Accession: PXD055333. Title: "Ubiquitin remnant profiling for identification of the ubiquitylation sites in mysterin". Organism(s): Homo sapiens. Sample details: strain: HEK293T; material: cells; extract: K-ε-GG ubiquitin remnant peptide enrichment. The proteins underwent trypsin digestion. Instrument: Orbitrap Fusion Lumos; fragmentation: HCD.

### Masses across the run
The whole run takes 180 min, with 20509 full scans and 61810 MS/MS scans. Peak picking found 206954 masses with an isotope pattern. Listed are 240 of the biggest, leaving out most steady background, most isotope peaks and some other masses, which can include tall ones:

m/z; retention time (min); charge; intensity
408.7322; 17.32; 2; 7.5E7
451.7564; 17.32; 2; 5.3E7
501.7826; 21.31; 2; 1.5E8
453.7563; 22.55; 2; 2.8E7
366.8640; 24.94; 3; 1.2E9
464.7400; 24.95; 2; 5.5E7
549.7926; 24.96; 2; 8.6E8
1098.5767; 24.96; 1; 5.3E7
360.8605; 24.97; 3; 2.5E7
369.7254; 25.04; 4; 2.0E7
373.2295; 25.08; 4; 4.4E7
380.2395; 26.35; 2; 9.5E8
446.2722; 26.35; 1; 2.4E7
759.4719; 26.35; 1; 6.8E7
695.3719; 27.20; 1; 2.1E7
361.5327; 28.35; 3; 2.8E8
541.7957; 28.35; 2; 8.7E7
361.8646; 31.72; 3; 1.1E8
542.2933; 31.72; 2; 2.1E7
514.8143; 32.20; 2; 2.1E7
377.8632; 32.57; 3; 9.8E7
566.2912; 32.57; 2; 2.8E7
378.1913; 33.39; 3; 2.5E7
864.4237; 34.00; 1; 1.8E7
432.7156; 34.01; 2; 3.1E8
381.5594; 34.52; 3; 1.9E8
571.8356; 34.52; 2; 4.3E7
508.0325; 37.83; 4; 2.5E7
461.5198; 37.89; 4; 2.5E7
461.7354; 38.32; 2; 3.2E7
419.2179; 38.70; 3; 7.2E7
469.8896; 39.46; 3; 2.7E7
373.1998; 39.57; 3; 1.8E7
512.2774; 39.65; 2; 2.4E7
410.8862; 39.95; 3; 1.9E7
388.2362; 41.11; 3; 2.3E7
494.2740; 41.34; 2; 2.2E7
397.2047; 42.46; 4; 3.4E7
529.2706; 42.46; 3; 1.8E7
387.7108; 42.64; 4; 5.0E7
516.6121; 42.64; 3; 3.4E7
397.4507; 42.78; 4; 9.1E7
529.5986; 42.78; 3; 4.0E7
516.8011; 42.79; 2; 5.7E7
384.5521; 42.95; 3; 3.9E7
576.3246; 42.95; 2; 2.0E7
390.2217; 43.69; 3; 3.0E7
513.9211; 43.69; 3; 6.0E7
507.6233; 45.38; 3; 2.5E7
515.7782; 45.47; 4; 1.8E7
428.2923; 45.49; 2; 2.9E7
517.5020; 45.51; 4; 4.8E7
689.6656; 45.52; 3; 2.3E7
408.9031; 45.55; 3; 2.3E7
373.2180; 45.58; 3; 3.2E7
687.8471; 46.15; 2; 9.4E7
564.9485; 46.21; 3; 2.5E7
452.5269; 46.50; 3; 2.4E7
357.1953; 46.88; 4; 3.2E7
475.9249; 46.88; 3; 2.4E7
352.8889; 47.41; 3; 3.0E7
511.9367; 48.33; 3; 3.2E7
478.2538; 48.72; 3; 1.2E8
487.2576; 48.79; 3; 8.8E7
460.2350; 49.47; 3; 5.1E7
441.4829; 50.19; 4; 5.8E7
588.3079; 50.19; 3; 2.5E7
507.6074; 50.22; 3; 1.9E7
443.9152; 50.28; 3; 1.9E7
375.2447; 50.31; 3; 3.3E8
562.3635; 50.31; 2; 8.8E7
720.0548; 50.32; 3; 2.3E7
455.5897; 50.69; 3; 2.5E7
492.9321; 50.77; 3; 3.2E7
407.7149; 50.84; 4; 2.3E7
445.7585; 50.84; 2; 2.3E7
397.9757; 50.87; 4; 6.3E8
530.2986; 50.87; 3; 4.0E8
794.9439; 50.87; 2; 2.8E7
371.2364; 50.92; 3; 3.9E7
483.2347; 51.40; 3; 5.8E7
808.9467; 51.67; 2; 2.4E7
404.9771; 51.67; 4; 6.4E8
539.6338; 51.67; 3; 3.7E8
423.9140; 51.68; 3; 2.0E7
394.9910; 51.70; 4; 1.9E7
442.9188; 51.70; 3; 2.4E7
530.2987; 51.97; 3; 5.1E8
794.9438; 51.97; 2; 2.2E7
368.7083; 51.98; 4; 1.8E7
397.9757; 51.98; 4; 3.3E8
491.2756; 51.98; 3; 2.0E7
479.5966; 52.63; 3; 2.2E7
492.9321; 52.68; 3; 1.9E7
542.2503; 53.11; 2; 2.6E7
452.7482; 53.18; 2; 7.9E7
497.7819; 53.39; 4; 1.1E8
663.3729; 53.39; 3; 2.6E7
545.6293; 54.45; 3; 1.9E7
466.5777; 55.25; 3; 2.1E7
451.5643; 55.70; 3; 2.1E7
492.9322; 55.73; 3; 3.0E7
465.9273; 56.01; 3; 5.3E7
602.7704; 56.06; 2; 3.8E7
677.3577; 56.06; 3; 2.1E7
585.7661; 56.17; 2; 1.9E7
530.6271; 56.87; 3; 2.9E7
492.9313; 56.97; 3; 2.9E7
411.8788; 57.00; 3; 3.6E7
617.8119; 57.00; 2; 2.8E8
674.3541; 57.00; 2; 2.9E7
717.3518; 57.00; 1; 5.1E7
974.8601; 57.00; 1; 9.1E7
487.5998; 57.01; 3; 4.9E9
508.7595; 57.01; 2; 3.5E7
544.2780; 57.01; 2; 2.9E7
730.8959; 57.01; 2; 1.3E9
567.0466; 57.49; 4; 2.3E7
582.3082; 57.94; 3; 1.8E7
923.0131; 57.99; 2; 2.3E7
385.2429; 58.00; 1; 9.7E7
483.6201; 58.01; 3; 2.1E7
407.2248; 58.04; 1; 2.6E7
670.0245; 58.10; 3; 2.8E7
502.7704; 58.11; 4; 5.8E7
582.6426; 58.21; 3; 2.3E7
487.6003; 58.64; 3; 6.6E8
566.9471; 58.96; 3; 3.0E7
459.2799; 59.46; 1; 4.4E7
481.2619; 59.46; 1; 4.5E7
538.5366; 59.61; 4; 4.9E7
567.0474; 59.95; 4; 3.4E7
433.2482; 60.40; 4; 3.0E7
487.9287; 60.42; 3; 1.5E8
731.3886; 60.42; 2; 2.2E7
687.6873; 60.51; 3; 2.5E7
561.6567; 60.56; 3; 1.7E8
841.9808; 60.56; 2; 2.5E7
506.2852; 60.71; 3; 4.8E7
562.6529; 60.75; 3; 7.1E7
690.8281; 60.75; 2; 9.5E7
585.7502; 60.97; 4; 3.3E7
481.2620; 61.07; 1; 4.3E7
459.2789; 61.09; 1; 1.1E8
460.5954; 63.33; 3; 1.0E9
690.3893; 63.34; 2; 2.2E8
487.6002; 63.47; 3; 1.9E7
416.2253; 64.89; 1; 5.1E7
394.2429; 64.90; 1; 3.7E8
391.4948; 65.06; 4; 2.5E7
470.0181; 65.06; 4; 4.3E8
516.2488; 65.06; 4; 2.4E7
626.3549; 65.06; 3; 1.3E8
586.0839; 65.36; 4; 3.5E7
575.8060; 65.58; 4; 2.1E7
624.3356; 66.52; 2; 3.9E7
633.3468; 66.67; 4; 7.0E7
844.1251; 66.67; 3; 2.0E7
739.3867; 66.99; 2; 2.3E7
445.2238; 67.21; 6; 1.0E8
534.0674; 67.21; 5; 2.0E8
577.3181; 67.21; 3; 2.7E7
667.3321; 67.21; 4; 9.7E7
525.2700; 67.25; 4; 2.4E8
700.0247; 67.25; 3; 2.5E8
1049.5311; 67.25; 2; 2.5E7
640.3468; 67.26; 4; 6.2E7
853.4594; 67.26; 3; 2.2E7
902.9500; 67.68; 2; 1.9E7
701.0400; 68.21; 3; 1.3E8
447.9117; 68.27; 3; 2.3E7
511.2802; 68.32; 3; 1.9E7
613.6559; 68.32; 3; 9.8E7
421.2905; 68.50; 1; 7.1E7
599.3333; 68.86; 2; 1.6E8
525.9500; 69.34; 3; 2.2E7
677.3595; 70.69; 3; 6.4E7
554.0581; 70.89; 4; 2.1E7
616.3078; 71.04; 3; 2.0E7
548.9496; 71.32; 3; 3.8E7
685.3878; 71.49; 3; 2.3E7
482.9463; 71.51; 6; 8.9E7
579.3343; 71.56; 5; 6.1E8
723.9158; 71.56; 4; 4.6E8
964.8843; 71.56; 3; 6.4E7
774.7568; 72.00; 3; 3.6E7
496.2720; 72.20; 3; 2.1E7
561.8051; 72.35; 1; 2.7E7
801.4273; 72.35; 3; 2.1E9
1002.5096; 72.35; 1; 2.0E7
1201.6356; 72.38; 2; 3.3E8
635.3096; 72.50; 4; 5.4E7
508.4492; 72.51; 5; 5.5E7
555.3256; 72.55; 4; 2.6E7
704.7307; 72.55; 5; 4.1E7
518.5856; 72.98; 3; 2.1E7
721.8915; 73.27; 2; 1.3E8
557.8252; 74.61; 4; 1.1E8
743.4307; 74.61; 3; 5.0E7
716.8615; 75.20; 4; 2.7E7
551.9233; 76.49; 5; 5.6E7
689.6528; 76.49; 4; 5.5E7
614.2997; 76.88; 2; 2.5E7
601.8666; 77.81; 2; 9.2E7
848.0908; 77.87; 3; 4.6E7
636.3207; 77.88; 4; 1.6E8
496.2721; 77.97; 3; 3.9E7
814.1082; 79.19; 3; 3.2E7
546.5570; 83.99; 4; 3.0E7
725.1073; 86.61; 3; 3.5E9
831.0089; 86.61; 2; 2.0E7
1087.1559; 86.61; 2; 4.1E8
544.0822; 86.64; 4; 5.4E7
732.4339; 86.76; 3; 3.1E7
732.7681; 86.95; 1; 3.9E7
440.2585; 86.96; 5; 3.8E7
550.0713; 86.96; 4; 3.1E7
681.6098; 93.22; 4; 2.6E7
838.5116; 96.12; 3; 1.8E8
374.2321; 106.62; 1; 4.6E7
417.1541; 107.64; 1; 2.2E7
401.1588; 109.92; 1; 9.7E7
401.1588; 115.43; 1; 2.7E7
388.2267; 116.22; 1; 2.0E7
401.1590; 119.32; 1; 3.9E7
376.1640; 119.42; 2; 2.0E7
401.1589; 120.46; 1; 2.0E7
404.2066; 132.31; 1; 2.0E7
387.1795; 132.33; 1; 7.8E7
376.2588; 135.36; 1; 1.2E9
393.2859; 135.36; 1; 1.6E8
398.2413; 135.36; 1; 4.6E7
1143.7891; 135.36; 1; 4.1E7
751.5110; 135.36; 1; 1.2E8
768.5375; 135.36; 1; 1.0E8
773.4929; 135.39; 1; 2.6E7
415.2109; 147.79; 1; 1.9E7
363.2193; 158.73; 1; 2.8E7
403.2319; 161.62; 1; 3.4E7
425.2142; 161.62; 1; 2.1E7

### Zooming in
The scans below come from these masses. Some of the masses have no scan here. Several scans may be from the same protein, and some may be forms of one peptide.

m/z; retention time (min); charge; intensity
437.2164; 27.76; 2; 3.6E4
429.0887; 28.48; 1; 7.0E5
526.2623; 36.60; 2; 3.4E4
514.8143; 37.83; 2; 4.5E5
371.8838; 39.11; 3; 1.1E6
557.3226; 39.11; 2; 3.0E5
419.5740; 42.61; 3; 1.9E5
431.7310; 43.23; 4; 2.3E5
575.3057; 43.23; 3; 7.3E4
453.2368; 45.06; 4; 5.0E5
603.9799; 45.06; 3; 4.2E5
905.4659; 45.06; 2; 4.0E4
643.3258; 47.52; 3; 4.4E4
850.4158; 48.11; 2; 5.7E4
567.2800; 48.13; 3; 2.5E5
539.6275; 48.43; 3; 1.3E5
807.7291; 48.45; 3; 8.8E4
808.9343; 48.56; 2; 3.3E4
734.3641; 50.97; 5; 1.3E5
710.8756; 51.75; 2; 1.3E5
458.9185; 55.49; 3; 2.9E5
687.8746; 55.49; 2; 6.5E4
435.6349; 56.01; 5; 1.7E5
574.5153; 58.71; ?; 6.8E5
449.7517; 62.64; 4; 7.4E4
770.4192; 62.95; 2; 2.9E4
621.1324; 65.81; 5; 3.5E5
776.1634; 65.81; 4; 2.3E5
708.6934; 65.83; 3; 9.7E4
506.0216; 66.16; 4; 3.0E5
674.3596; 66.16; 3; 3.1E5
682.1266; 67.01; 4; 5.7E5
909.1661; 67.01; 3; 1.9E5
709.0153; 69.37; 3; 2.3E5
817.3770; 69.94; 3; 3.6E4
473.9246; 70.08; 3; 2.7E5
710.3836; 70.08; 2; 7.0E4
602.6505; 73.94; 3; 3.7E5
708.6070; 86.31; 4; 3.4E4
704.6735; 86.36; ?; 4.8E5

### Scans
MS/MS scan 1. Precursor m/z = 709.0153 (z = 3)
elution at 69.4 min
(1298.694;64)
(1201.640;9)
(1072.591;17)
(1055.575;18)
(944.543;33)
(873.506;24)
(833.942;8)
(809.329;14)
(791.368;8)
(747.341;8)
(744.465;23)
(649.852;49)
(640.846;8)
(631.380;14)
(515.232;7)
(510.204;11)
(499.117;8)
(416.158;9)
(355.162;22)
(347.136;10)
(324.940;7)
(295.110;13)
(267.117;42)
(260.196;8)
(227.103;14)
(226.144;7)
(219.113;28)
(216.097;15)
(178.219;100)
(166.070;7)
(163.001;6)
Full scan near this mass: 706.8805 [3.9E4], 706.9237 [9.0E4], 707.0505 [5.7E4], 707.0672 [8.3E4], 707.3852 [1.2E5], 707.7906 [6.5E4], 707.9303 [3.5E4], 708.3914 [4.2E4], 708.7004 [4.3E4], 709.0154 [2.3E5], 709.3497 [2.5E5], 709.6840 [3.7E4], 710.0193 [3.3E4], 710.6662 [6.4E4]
Hits:
1. YMSQMSVPEQAELEK[GG]LK | 0.99
Source protein: Pericentriolar material 1 protein (PCM1, Q15154)
Annotated peaks:
- 216.10: internal SQ
- 227.10: internal PE
- 260.20: y2
- 267.12: a2
- 295.11: b2
- 347.14: internal MSQ
- 355.16: internal PEQ
- 510.20: b4
- 631.38: y4
- 640.85: y10-H2O++
- 649.85: y10++
- 744.47: y5
- 809.33: b7-H2O
- 873.51: y6
- 944.54: y7
- 1055.58: y8-NH3
- 1072.59: y8
- 1201.64: y9
- 1298.69: y10

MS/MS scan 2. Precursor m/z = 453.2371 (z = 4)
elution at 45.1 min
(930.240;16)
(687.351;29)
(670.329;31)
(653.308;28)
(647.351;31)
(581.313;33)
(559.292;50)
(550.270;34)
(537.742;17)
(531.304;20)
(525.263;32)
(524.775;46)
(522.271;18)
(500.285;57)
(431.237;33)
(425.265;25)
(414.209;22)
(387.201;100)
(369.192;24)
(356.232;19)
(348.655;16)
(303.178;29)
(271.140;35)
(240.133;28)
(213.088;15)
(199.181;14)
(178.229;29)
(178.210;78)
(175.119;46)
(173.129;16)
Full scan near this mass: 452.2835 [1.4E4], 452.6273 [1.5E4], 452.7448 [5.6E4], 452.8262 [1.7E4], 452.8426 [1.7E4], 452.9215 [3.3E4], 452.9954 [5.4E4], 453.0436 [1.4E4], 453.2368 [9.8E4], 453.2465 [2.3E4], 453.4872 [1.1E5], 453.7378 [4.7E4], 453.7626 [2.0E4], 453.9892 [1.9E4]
Hits:
1. EKFYEAK[GG]LQQQQR | 0.80
2. EK[GG]FYEAKLQQQQR | 0.05
The doubt is over which residue is modified.
Source protein: Pericentriolar material 1 protein (PCM1, Q15154)
Annotated peaks under the best match:
- 175.12: y1
- 240.13: b2-H2O
- 303.18: y2
- 387.20: b3-H2O
- 414.21: y3-NH3
- 431.24: y3
- 550.27: b4-H2O
- 559.29: y4
- 670.33: y5-NH3
- 687.35: y5

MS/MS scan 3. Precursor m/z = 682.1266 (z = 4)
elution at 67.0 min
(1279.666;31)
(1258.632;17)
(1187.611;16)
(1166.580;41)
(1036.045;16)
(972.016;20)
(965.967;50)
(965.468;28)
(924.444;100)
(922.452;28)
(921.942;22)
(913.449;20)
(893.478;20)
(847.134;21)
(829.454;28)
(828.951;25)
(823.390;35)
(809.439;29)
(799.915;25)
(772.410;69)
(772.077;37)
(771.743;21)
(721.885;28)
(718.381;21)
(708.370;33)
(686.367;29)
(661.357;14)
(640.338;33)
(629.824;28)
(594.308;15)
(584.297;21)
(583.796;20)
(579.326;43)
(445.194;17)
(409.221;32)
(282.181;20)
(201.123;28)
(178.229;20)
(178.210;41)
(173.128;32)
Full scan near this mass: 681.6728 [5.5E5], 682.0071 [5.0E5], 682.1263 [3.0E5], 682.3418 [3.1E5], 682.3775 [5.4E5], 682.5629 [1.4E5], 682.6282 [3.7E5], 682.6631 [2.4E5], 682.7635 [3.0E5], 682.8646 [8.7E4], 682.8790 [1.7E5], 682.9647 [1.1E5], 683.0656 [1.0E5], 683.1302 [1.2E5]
Hits:
1. VSLIK[GG]QSAQLTALAAQQQAAGKEEK | 0.99
Source protein: Synapse-associated protein 1 (SYAP1, Q96A49)
Annotated peaks:
- 282.18: b3-H2O
- 594.31: y11++
- 629.82: y12++
- 661.36: y6
- 686.37: y13++
- 721.89: y14++
- 771.74: y21+++
- 772.08: y21+++ 13C
- 772.41: y15++
- 809.44: y22+++
- 828.95: y16++
- 829.45: y16++ 13C
- 847.13: y23+++
- 972.02: y19++
- 1036.05: y20++
- 1187.61: y11
- 1258.63: y12

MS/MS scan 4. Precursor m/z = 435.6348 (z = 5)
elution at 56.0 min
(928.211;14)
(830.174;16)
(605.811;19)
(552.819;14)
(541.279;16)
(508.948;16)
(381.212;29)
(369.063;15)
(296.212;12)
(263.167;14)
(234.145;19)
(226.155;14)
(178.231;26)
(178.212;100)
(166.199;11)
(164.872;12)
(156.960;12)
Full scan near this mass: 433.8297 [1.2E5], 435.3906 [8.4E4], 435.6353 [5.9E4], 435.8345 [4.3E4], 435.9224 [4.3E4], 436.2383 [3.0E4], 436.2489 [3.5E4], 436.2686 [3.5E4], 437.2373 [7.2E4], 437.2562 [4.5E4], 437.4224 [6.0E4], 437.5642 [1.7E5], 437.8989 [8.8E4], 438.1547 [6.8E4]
Hits:
1. KPSASERLPDEK[GG]VELFSK | 0.80
2. K[GG]PSASERLPDEKVELFSK | 0.10
The doubt is over which residue is modified.
Source protein: Pericentriolar material 1 protein (PCM1, Q15154)
Annotated peaks under the best match:
- 226.16: b2
- 234.15: y2
- 381.21: y3
- 541.28: b10++
- 605.81: b11++

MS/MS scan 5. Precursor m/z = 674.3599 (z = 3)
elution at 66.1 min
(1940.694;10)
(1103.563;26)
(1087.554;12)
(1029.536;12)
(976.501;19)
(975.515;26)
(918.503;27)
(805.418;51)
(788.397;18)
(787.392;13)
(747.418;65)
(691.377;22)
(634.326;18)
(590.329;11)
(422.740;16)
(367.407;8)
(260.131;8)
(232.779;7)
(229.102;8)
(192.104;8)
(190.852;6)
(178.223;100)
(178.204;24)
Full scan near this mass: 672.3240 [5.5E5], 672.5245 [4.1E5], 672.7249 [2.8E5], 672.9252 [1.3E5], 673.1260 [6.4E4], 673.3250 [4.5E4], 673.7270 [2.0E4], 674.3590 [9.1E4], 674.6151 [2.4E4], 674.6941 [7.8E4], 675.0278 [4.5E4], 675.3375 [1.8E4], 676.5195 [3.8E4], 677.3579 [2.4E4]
Hits:
1. KPFNFLPMQINTNK[GG]SK | 0.98
Source protein: Pericentriolar material 1 protein (PCM1, Q15154)
Annotated peaks:
- 229.10: internal PM
- 422.74: b7++
- 590.33: y4
- 634.33: b5
- 691.38: y5
- 747.42: b6
- 788.40: y6-NH3
- 805.42: y6
- 918.50: y7
- 975.52: b8
- 1029.54: y8-NH3
- 1103.56: b9

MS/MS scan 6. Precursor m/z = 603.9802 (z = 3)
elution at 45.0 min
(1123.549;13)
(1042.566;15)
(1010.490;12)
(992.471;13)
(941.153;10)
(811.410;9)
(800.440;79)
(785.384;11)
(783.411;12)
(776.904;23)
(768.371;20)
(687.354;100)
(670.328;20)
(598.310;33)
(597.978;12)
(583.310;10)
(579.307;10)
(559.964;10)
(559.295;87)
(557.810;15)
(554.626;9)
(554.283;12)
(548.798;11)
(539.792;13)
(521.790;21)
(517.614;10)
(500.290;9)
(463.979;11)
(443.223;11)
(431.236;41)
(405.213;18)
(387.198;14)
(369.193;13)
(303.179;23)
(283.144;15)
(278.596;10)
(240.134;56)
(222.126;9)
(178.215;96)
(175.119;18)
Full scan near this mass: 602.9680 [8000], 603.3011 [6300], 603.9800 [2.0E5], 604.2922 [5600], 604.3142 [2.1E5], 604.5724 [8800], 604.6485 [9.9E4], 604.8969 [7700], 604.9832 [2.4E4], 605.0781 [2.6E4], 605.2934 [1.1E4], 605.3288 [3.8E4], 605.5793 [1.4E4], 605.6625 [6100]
Hits:
1. EKFYEAK[GG]LQQQQR | 0.99
Source protein: Pericentriolar material 1 protein (PCM1, Q15154)
Annotated peaks:
- 175.12: y1
- 240.13: b2-H2O
- 303.18: y2
- 387.20: b3-H2O
- 405.21: b3
- 431.24: y3
- 443.22: internal EAK[GG]
- 521.79: y7++
- 548.80: y8-NH3++
- 559.30: y4
- 597.98: parent-H2O+++
- 598.31: parent-NH3+++
- 670.33: y5-NH3
- 687.35: y5
- 776.90: y11++
- 783.41: y6-NH3
- 800.44: y6
- 992.47: b7-H2O
- 1010.49: b7
- 1042.57: y7

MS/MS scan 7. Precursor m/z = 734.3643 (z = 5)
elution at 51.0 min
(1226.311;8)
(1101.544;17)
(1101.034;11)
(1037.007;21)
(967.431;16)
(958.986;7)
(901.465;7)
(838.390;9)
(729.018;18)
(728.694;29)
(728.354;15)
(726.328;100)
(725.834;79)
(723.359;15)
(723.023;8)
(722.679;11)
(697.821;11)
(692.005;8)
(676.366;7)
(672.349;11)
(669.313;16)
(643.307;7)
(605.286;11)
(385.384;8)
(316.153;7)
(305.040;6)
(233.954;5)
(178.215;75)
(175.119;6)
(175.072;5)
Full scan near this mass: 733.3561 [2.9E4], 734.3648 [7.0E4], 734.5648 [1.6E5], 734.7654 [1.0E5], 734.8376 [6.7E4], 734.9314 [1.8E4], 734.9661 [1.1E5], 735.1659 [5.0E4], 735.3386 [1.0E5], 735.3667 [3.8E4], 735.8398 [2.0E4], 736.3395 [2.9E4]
Hits:
1. SDILKDPPSEANSIQSANATTK[GG]TSETNHTSRPR | 0.60
Source protein: RING1 and YY1-binding protein (RYBP, Q8N488), if the peptide is right
Annotated peaks:
- 175.07: a2
- 175.12: y1
- 316.15: b3
- 643.31: y11++
- 669.31: b13-NH3++
- 672.35: b6
- 1037.01: y18++
- 1101.03: y19++
- 1101.54: y19++ 13C

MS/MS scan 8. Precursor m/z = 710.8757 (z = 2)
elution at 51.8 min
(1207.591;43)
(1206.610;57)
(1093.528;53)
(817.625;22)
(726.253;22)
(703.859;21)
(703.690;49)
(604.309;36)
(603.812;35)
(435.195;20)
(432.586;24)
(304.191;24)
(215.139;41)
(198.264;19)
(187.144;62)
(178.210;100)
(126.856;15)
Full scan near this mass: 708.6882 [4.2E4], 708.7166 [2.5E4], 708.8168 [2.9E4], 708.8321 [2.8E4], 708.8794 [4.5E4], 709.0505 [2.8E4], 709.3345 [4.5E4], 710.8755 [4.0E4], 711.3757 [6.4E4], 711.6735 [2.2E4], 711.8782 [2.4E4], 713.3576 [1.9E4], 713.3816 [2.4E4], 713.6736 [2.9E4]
Hits:
1. TIIGDFQKEQK[GG] | 0.35
2. TIIGDFQK[GG]EQK | 0.25
The doubt is over which residue is modified.
Source protein: Synapse-associated protein 1 (SYAP1, Q96A49), if the peptide is right
Annotated peaks under the best match:
- 187.14: a2
- 215.14: b2
- 603.81: y9++
- 604.31: y9++ 13C
- 1093.53: y8
- 1206.61: y9

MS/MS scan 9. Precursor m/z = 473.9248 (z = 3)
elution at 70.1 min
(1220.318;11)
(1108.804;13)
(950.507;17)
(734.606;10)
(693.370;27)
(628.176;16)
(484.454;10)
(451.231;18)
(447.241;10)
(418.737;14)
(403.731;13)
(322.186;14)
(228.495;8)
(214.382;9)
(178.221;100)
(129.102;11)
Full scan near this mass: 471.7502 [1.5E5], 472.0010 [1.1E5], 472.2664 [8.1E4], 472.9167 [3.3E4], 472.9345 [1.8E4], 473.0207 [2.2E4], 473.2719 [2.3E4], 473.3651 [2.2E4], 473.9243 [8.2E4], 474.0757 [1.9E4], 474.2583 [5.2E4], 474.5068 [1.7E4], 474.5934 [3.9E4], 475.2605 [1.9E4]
Hits:
1. ENLLGSIK[GG]EFR | 0.99
Source protein: Transcriptional regulator ATRX (ATRX, P46100)
Annotated peaks:
- 322.19: y2
- 403.73: y5++
- 451.23: y3
- 693.37: y4
- 950.51: y7

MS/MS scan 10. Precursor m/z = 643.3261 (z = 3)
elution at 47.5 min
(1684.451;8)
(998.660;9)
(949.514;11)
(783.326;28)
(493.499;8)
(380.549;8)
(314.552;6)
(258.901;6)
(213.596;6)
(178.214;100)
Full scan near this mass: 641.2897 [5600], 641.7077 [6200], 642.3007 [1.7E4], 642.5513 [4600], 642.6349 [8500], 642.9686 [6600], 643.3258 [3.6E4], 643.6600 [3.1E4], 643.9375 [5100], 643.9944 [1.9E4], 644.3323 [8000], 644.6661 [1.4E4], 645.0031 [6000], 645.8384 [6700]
Hits:
1. HSAQTEEPVQAK[GG]VFSR | 0.60
Source protein: Pericentriolar material 1 protein (PCM1, Q15154), if the peptide is right
Annotated peaks:
- 783.33: b7
- 949.51: y7

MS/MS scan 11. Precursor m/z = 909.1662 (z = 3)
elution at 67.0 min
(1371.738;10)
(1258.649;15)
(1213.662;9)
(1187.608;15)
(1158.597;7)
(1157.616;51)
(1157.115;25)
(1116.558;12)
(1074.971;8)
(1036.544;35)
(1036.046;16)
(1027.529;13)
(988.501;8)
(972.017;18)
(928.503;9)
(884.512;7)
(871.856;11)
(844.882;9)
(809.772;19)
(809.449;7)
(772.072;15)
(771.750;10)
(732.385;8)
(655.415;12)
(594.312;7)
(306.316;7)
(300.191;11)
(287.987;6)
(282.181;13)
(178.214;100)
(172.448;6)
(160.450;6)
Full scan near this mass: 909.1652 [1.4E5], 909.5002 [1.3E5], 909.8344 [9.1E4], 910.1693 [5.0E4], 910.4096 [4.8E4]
The same neutral mass as scan 3, at another charge and at about the same time. Shared peaks include scan 3's y11, y11++, y12, y19++ and y20++.
Hits:
1. VSLIK[GG]QSAQLTALAAQQQAAGKEEK | 0.90
Source protein: Synapse-associated protein 1 (SYAP1, Q96A49)
Annotated peaks:
- 282.18: b3-H2O
- 300.19: b3
- 594.31: y11++
- 655.42: b5
- 732.39: y7
- 928.50: y18++
- 972.02: y19++
- 988.50: y9
- 1027.53: y20-NH3++
- 1036.05: y20++
- 1036.54: y20++ 13C
- 1116.56: y10
- 1157.12: y21++
- 1157.62: y21++ 13C
- 1187.61: y11
- 1213.66: y22++
- 1258.65: y12
- 1371.74: y13

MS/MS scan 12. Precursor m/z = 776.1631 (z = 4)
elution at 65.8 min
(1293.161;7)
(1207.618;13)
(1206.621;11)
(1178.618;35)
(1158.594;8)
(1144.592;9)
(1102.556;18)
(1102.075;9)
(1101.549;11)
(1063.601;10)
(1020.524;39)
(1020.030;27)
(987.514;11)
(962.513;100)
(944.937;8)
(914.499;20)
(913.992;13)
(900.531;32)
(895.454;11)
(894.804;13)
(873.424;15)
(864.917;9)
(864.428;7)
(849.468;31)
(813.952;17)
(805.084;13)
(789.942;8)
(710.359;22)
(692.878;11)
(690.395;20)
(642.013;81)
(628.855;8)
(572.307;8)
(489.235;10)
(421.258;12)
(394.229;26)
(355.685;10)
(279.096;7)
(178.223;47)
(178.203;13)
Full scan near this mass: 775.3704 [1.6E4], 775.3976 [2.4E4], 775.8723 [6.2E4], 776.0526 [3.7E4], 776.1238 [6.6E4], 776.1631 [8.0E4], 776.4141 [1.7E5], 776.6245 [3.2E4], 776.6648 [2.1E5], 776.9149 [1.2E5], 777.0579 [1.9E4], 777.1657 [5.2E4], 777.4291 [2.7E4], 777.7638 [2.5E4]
Hits:
1. AVLHPTAPLYDPEAK[GG]QLRPAC[Carbamidomethyl]AQALTR | 0.99
Source protein: Mitochondrial Rho GTPase 2 (RHOT2, Q8IXI1)
Annotated peaks:
- 279.10: internal YD
- 394.23: b8++
- 421.26: b4
- 489.24: internal PLYD
- 572.31: y10++
- 628.86: y11++
- 642.01: y16+++
- 690.40: b7
- 692.88: y12++
- 813.95: y13++
- 849.47: y14++
- 873.42: y8-NH3
- 900.53: b9
- 913.99: y15++
- 914.50: y15++ 13C
- 962.51: y16++
- 987.51: y9
- 1020.03: y17++
- 1020.52: y17++ 13C
- 1063.60: b10
- 1101.55: y18++
- 1178.62: b11
- 1206.62: y20++

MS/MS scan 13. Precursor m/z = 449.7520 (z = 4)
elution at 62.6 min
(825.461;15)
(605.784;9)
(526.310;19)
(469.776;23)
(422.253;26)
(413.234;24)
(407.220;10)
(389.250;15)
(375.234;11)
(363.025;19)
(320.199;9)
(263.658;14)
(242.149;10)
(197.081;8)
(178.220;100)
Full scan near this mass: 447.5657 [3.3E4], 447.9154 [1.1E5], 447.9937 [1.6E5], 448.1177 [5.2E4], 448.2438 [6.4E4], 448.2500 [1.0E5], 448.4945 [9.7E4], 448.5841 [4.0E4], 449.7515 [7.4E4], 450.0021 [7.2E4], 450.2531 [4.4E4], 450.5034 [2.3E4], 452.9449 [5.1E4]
Hits:
1. QK[GG]MDKLLGELHTLR | 0.45
2. QKMDK[GG]LLGELHTLR | 0.45
The doubt is over which residue is modified.
Source protein: Pericentriolar material 1 protein (PCM1, Q15154)
Annotated peaks under the best match:
- 263.66: y4++
- 320.20: y5++
- 389.25: y3
- 413.23: y7++
- 469.78: y8++
- 526.31: y4
- 825.46: y7

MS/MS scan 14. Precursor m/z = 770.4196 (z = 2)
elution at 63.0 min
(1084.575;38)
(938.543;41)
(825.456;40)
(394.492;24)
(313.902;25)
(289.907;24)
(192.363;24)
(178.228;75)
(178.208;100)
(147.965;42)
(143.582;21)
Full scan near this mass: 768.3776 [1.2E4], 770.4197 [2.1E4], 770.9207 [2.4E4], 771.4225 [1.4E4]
Hits:
1. MDK[GG]LLGELHTLR | 0.60
Source protein: Pericentriolar material 1 protein (PCM1, Q15154), if the peptide is right
Annotated peaks:
- 825.46: y7
- 938.54: y8

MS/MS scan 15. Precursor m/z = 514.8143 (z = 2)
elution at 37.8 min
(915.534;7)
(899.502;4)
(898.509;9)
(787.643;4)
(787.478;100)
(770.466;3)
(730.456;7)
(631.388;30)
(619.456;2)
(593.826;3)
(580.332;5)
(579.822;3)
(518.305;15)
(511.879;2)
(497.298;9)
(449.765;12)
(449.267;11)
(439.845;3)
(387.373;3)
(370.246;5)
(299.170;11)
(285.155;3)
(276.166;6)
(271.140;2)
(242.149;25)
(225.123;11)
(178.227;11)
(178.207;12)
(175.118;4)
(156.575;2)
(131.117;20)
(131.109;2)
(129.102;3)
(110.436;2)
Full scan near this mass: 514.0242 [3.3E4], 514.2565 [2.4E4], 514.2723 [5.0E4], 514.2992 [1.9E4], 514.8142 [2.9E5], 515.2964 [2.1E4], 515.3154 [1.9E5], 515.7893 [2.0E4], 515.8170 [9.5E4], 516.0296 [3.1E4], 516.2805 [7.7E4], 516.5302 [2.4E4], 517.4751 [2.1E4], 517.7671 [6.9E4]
Hits:
1. LQGVIK[GG]TR | 0.99
Source protein: Serine/threonine-protein kinase ATR (ATR, Q13535)
Annotated peaks:
- 175.12: y1
- 225.12: b2-NH3
- 242.15: b2
- 276.17: y2
- 285.16: internal QGV
- 299.17: b3
- 449.27: y7-H2O++
- 449.77: y7-H2O++ 13C
- 518.31: y3
- 631.39: y4
- 730.46: y5
- 787.48: y6
- 898.51: y7-NH3
- 915.53: y7

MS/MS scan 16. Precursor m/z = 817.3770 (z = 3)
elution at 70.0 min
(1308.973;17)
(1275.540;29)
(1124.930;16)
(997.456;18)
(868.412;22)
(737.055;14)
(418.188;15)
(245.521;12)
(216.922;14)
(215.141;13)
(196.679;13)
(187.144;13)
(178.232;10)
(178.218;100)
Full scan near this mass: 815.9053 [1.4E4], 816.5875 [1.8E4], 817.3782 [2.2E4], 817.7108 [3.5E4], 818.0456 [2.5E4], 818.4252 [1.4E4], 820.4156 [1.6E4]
Hits:
1. NK[GG]VDSMVSTVDYEDYQSVTR | 0.60
Source protein: Serine/threonine-protein kinase ATR (ATR, Q13535), if the peptide is right
Annotated peaks:
- 868.41: y7
- 997.46: y8
- 1275.54: y10

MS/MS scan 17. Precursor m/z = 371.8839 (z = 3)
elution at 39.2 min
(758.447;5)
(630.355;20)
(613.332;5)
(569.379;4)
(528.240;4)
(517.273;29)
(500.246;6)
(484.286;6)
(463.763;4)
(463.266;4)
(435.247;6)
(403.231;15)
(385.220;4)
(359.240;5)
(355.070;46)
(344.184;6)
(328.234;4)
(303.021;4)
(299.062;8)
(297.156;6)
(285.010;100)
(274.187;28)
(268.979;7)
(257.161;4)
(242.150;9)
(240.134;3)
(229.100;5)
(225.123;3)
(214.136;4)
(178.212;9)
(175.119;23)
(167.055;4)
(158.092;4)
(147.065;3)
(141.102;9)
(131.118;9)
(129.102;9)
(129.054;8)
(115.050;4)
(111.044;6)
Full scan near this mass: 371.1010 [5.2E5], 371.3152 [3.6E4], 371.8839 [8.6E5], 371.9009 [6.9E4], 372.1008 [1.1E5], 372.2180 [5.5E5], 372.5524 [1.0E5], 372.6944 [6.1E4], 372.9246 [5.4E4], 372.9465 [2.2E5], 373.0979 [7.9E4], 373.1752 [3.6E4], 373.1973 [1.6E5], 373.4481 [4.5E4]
Hits:
1. LQK[GG]LNEVR | 0.99
Source protein: Pericentriolar material 1 protein (PCM1, Q15154)
Annotated peaks:
- 158.09: y1-NH3
- 175.12: y1
- 225.12: b2-NH3
- 242.15: b2
- 257.16: y2-NH3
- 274.19: y2
- 385.22: y3-H2O
- 403.23: y3
- 484.29: b3
- 500.25: y4-NH3
- 517.27: y4
- 613.33: y5-NH3
- 630.36: y5

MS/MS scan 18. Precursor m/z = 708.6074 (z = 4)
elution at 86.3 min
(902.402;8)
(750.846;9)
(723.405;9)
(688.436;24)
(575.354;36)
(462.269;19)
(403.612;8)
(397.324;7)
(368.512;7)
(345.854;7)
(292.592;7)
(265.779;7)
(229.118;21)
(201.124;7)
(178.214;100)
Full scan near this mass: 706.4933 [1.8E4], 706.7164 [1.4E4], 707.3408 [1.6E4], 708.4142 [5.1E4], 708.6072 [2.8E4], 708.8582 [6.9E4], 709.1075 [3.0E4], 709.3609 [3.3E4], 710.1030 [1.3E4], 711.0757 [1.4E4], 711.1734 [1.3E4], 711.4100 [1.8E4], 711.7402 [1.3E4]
Hits:
1. EVIPFLK[GG]EHMDEVC[Carbamidomethyl]SSQLLTSVR | 0.60
Source protein: Pericentriolar material 1 protein (PCM1, Q15154), if the peptide is right
Annotated peaks:
- 201.12: a2
- 229.12: b2
- 462.27: y4
- 575.35: y5
- 688.44: y6

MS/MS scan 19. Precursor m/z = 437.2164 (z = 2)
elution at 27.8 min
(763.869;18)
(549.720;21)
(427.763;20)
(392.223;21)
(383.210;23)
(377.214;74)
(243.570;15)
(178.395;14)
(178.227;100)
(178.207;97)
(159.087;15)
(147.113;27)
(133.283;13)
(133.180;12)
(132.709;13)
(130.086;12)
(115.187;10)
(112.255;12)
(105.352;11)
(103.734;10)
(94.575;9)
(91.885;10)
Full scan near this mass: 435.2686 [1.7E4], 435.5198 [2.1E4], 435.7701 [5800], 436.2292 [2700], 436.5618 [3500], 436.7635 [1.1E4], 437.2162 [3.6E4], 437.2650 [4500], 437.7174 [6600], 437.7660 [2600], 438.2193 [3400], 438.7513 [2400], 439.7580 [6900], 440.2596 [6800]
Hits: unidentified

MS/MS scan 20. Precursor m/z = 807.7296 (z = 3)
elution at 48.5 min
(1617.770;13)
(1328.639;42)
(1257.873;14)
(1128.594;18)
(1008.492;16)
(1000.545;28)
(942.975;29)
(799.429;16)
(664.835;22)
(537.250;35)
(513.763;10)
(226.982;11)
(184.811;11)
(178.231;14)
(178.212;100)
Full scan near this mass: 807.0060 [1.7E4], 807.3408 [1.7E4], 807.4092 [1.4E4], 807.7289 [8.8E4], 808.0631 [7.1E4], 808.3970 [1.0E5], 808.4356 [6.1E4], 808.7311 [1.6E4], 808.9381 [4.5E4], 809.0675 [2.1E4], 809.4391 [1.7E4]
Hits:
1. K[GG]YMPAVTSTPTVNQHETSTSK | 0.60
Source protein: Pericentriolar material 1 protein (PCM1, Q15154), if the peptide is right
Annotated peaks:
- 537.25: b3
- 664.84: y12++
- 942.98: y18++
- 1008.49: y19++
- 1328.64: y12
- 1617.77: y15

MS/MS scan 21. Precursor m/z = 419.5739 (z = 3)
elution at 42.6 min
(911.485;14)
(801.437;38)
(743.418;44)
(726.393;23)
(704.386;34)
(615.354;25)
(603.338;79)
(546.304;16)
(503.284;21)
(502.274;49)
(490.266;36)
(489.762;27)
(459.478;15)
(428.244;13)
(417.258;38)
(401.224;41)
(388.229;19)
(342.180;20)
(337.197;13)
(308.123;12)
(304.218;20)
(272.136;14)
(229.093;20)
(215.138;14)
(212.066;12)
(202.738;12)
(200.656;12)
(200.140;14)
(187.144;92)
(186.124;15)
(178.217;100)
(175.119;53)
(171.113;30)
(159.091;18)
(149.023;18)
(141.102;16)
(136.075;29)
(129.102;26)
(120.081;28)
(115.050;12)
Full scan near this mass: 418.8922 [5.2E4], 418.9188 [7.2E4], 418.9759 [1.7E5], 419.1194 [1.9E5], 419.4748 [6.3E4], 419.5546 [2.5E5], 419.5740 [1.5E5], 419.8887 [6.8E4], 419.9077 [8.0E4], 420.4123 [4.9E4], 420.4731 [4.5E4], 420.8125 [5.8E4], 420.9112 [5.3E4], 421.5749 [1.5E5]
Hits:
1. TLGK[GG]QLNVNR | 0.98
Source protein: Serine/threonine-protein kinase ATR (ATR, Q13535)
Annotated peaks:
- 175.12: y1
- 187.14: a2
- 215.14: b2
- 272.14: y2-NH3
- 388.23: y3
- 502.27: y4
- 615.35: y5
- 726.39: y6-NH3
- 743.42: y6

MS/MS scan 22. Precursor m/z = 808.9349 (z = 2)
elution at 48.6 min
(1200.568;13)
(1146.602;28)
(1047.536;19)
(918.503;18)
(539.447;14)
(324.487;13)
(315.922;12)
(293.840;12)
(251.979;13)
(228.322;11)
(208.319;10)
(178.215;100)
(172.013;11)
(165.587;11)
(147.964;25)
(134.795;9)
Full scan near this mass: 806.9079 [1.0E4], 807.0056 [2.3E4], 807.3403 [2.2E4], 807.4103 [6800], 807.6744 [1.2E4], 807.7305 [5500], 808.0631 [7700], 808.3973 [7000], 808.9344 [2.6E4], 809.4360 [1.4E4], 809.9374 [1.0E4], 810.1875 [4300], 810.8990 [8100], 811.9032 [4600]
Hits:
1. EK[GG]VVEATNSVTAVR | 0.60
Source protein: Transcriptional regulator ATRX (ATRX, P46100), if the peptide is right
Annotated peaks:
- 918.50: y9
- 1047.54: y10
- 1146.60: y11

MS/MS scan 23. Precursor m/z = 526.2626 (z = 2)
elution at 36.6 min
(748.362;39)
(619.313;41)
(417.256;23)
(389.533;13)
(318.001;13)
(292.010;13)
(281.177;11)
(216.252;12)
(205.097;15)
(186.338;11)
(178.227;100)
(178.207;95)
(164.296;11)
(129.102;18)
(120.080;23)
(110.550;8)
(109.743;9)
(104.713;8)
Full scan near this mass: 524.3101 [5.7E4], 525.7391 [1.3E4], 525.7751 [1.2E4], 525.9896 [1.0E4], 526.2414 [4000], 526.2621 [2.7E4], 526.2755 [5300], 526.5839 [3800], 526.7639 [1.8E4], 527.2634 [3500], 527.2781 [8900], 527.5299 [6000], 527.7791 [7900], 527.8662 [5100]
Hits:
1. FGVESDK[GG]R | 0.99
Source protein: Pericentriolar material 1 protein (PCM1, Q15154)
Annotated peaks:
- 120.08: F immonium
- 205.10: b2
- 417.26: y2
- 619.31: y4
- 748.36: y5

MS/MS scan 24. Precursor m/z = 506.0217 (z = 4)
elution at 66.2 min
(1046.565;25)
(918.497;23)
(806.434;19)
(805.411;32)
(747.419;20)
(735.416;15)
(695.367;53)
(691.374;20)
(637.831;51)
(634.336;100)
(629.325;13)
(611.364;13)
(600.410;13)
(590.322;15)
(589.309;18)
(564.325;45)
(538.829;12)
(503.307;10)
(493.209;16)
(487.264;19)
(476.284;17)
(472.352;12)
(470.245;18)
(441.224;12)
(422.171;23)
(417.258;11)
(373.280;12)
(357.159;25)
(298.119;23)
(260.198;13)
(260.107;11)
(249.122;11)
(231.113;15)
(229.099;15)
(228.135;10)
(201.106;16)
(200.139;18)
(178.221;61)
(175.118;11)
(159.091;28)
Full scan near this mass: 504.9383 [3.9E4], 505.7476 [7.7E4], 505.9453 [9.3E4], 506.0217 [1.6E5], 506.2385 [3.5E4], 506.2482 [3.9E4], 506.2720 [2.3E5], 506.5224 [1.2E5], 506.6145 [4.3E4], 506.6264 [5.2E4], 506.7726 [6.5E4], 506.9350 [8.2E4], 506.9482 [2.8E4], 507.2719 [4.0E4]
Same neutral mass as scan 5, at another charge and at about the same time. Shared peaks include that scan's b5, b6, y4, y5, y6 and y7.
Hits:
1. KPFNFLPMQINTNK[GG]SK | 0.95
Source protein: Pericentriolar material 1 protein (PCM1, Q15154)
Annotated peaks:
- 200.14: internal IN-CO
- 201.11: internal PM-CO
- 228.14: internal IN
- 229.10: internal PM
- 260.11: internal MQ
- 357.16: internal PMQ
- 470.25: b4-NH3
- 476.28: y3
- 487.26: b4
- 589.31: y9++
- 590.32: y4
- 629.33: y10-NH3++
- 634.34: b5
- 637.83: y10++
- 691.37: y5
- 747.42: b6
- 805.41: y6
- 918.50: y7
- 1046.57: y8

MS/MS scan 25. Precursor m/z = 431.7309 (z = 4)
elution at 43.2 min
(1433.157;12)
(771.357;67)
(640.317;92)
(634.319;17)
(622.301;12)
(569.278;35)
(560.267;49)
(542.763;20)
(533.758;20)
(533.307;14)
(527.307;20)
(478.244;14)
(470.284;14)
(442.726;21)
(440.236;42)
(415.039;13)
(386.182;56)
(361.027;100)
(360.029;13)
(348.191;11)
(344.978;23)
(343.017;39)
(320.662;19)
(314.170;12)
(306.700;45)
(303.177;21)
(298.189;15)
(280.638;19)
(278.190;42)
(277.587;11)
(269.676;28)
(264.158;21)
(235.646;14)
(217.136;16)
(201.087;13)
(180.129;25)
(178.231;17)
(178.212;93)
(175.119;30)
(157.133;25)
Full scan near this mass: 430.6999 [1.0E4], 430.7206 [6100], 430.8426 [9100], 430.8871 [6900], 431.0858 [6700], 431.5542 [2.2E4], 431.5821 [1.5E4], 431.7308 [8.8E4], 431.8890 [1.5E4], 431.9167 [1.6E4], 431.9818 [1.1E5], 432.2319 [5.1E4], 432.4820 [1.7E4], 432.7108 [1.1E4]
Hits:
1. RK[GG]QLEALMAEHQR | 0.99
Source protein: Pericentriolar material 1 protein (PCM1, Q15154)
Annotated peaks:
- 175.12: y1
- 201.09: internal EA
- 264.16: b3++
- 303.18: y2
- 314.17: internal LEA
- 320.66: y5++
- 386.18: y6++
- 440.24: y3
- 442.73: y7++
- 478.24: y8++
- 527.31: b3
- 533.76: y9-H2O++
- 542.76: y9++
- 569.28: y4
- 622.30: y5-H2O
- 640.32: y5
- 771.36: y6

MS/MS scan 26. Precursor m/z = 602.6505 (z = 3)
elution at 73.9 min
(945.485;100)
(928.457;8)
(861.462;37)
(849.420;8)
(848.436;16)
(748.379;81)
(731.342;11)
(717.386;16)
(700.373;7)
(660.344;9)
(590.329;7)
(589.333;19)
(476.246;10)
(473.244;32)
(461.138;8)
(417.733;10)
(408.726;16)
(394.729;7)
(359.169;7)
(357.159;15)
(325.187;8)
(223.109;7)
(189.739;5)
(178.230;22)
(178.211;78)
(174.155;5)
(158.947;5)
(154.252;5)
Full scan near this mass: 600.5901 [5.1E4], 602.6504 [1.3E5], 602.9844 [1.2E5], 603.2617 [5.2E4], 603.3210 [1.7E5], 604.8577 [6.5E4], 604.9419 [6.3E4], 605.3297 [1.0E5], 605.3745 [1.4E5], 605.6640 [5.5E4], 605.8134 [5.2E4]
Hits:
1. K[GG]PFNFLPMQINTNK | 0.99
Source protein: Pericentriolar material 1 protein (PCM1, Q15154)
Annotated peaks:
- 357.16: internal PMQ
- 473.24: y8++
- 476.25: y4
- 589.33: y5
- 660.34: y11++
- 700.37: y6-NH3
- 717.39: y6
- 731.34: b5-NH3
- 748.38: b5
- 848.44: y7
- 861.46: b6
- 928.46: y8-NH3
- 945.49: y8

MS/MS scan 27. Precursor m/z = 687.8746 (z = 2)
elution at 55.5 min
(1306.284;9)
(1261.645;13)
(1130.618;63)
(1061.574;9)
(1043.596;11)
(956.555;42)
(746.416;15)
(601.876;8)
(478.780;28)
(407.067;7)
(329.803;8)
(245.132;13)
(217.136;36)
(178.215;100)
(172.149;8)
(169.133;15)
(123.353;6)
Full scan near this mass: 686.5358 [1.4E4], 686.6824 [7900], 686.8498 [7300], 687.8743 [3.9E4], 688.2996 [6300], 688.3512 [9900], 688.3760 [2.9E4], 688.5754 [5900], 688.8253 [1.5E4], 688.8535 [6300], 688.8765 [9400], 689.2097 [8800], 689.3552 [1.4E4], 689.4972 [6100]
Hits:
1. IMSSPLSK[GG]ELR | 0.99
Source protein: Large ribosomal subunit protein uL24 (RPL26, P61254) (or a close relative)
Annotated peaks:
- 217.14: a2
- 245.13: b2
- 478.78: y7++
- 746.42: y5
- 956.56: y7
- 1130.62: y9

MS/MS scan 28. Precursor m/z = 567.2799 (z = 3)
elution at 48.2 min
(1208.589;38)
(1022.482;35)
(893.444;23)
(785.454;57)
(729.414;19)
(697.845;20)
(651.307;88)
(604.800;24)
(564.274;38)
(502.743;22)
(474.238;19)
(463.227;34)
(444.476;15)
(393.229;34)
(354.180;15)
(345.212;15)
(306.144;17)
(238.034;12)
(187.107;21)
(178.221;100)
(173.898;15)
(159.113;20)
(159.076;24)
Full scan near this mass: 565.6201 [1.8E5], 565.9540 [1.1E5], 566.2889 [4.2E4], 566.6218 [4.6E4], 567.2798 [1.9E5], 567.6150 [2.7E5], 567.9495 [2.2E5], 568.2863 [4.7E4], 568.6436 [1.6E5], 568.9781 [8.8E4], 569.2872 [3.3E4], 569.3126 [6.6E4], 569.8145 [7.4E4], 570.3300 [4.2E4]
Hits:
1. TGFSVSVEK[GG]STSSNR | 0.99
Source protein: Pericentriolar material 1 protein (PCM1, Q15154)
Annotated peaks:
- 159.08: b2
- 159.11: internal SV-CO
- 187.11: internal SV
- 306.14: b3
- 463.23: y4
- 474.24: b5-H2O
- 502.74: y8-H2O++
- 564.27: y5
- 604.80: y10++
- 651.31: y6
- 697.85: y12++
- 893.44: y7
- 1022.48: y8
- 1208.59: y10

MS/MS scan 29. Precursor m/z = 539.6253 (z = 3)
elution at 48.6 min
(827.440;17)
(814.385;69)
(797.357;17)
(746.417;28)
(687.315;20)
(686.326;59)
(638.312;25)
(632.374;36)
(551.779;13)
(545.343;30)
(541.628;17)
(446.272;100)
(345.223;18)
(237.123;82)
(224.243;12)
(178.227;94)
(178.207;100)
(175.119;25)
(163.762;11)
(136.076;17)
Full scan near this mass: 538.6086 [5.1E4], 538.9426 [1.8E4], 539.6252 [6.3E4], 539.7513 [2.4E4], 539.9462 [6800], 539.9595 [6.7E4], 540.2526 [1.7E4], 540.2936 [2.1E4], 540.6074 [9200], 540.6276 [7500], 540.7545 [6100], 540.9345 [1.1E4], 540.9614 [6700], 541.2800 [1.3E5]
Hits:
1. EK[GG]VVEATNSVTAVR | 0.90
Source protein: Transcriptional regulator ATRX (ATRX, P46100)
Annotated peaks:
- 175.12: y1
- 345.22: y3
- 446.27: y4
- 545.34: y5
- 632.37: y6
- 746.42: y7

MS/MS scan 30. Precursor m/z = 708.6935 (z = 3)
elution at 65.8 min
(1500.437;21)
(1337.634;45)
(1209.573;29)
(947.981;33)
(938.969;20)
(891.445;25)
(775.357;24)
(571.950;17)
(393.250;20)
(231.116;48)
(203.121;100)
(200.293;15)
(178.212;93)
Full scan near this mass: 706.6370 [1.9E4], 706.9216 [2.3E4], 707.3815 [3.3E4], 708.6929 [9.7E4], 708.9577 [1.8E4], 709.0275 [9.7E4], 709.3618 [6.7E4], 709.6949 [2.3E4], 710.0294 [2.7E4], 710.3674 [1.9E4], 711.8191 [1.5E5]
Hits:
1. MVLTLTQQNDESK[GG]EFVK | 0.90
Source protein: Pericentriolar material 1 protein (PCM1, Q15154)
Annotated peaks:
- 203.12: a2
- 231.12: b2
- 393.25: y3
- 775.36: y12-NH3++
- 938.97: y15-NH3++
- 1209.57: y9
- 1337.63: y10

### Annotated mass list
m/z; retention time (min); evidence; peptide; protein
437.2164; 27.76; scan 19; unassigned; -
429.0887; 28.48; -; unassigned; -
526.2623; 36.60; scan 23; FGVESDK[GG]R; PCM1
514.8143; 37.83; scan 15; LQGVIK[GG]TR; ATR
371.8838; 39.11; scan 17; LQK[GG]LNEVR; PCM1
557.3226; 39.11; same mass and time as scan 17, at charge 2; LQK[GG]LNEVR; PCM1
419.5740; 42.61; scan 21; TLGK[GG]QLNVNR; ATR
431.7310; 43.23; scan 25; RK[GG]QLEALMAEHQR; PCM1
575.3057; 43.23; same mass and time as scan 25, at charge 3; RK[GG]QLEALMAEHQR; PCM1
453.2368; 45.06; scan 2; EKFYEAK[GG]LQQQQR (site uncertain); PCM1
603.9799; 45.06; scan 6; EKFYEAK[GG]LQQQQR; PCM1
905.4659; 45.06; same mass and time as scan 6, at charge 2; EKFYEAK[GG]LQQQQR; PCM1
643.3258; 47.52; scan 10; HSAQTEEPVQAK[GG]VFSR (uncertain); PCM1, if the peptide is right
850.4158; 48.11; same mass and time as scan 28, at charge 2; TGFSVSVEK[GG]STSSNR; PCM1
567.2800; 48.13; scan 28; TGFSVSVEK[GG]STSSNR; PCM1
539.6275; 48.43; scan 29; EK[GG]VVEATNSVTAVR; ATRX
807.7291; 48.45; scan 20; K[GG]YMPAVTSTPTVNQHETSTSK (uncertain); PCM1, if the peptide is right
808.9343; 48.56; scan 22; EK[GG]VVEATNSVTAVR (uncertain); ATRX, if the peptide is right
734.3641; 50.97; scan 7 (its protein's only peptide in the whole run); SDILKDPPSEANSIQSANATTK[GG]TSETNHTSRPR (uncertain); RYBP, if the peptide is right (rests on one peptide)
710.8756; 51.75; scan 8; TIIGDFQKEQK[GG] (only a guess); SYAP1, if the peptide is right
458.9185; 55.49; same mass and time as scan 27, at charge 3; IMSSPLSK[GG]ELR; RPL26 (or a close relative)
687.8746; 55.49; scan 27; IMSSPLSK[GG]ELR; RPL26 (or a close relative)
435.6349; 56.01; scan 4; KPSASERLPDEK[GG]VELFSK (site uncertain); PCM1
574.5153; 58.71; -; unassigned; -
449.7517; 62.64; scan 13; QK[GG]MDKLLGELHTLR (site uncertain); PCM1
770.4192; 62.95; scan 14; MDK[GG]LLGELHTLR (uncertain); PCM1, if the peptide is right
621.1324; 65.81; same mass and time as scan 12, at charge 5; AVLHPTAPLYDPEAK[GG]QLRPAC[Carbamidomethyl]AQALTR; RHOT2
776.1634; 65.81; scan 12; AVLHPTAPLYDPEAK[GG]QLRPAC[Carbamidomethyl]AQALTR; RHOT2
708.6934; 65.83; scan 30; MVLTLTQQNDESK[GG]EFVK; PCM1
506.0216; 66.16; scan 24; KPFNFLPMQINTNK[GG]SK; PCM1
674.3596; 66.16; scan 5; KPFNFLPMQINTNK[GG]SK; PCM1
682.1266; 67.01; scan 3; VSLIK[GG]QSAQLTALAAQQQAAGKEEK; SYAP1
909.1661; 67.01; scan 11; VSLIK[GG]QSAQLTALAAQQQAAGKEEK; SYAP1
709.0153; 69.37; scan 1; YMSQMSVPEQAELEK[GG]LK; PCM1
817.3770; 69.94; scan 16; NK[GG]VDSMVSTVDYEDYQSVTR (uncertain); ATR, if the peptide is right
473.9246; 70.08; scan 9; ENLLGSIK[GG]EFR; ATRX
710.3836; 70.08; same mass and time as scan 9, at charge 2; ENLLGSIK[GG]EFR; ATRX
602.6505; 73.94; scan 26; K[GG]PFNFLPMQINTNK; PCM1
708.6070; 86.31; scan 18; EVIPFLK[GG]EHMDEVC[Carbamidomethyl]SSQLLTSVR (uncertain); PCM1, if the peptide is right
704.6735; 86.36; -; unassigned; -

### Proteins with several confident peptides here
- Scans 1, 2, 4, 5, 6, 13, 17, 23, 24, 25, 26, 28 and 30: 11 peptides of Pericentriolar material 1 protein (PCM1, Q15154). These scans cover residues 52-59, 88-104, 139-154, 382-399, 408-421, 490-497, 732-744, 840-852, 1226-1240 and 1627-1643 of its 2024 residues. Scans 10, 14, 18 and 20 may belong here too.
- Scans 9 and 29: 2 peptides of Transcriptional regulator ATRX (ATRX, P46100). These scans cover residues 1767-1777 and 2333-2346 of its 2492 residues. Scan 22 may belong here too.
- Scans 15 and 21: 2 peptides of Serine/threonine-protein kinase ATR (ATR, Q13535). These scans cover residues 1016-1025 and 2599-2606 of its 2644 residues. Scan 16 may belong here too.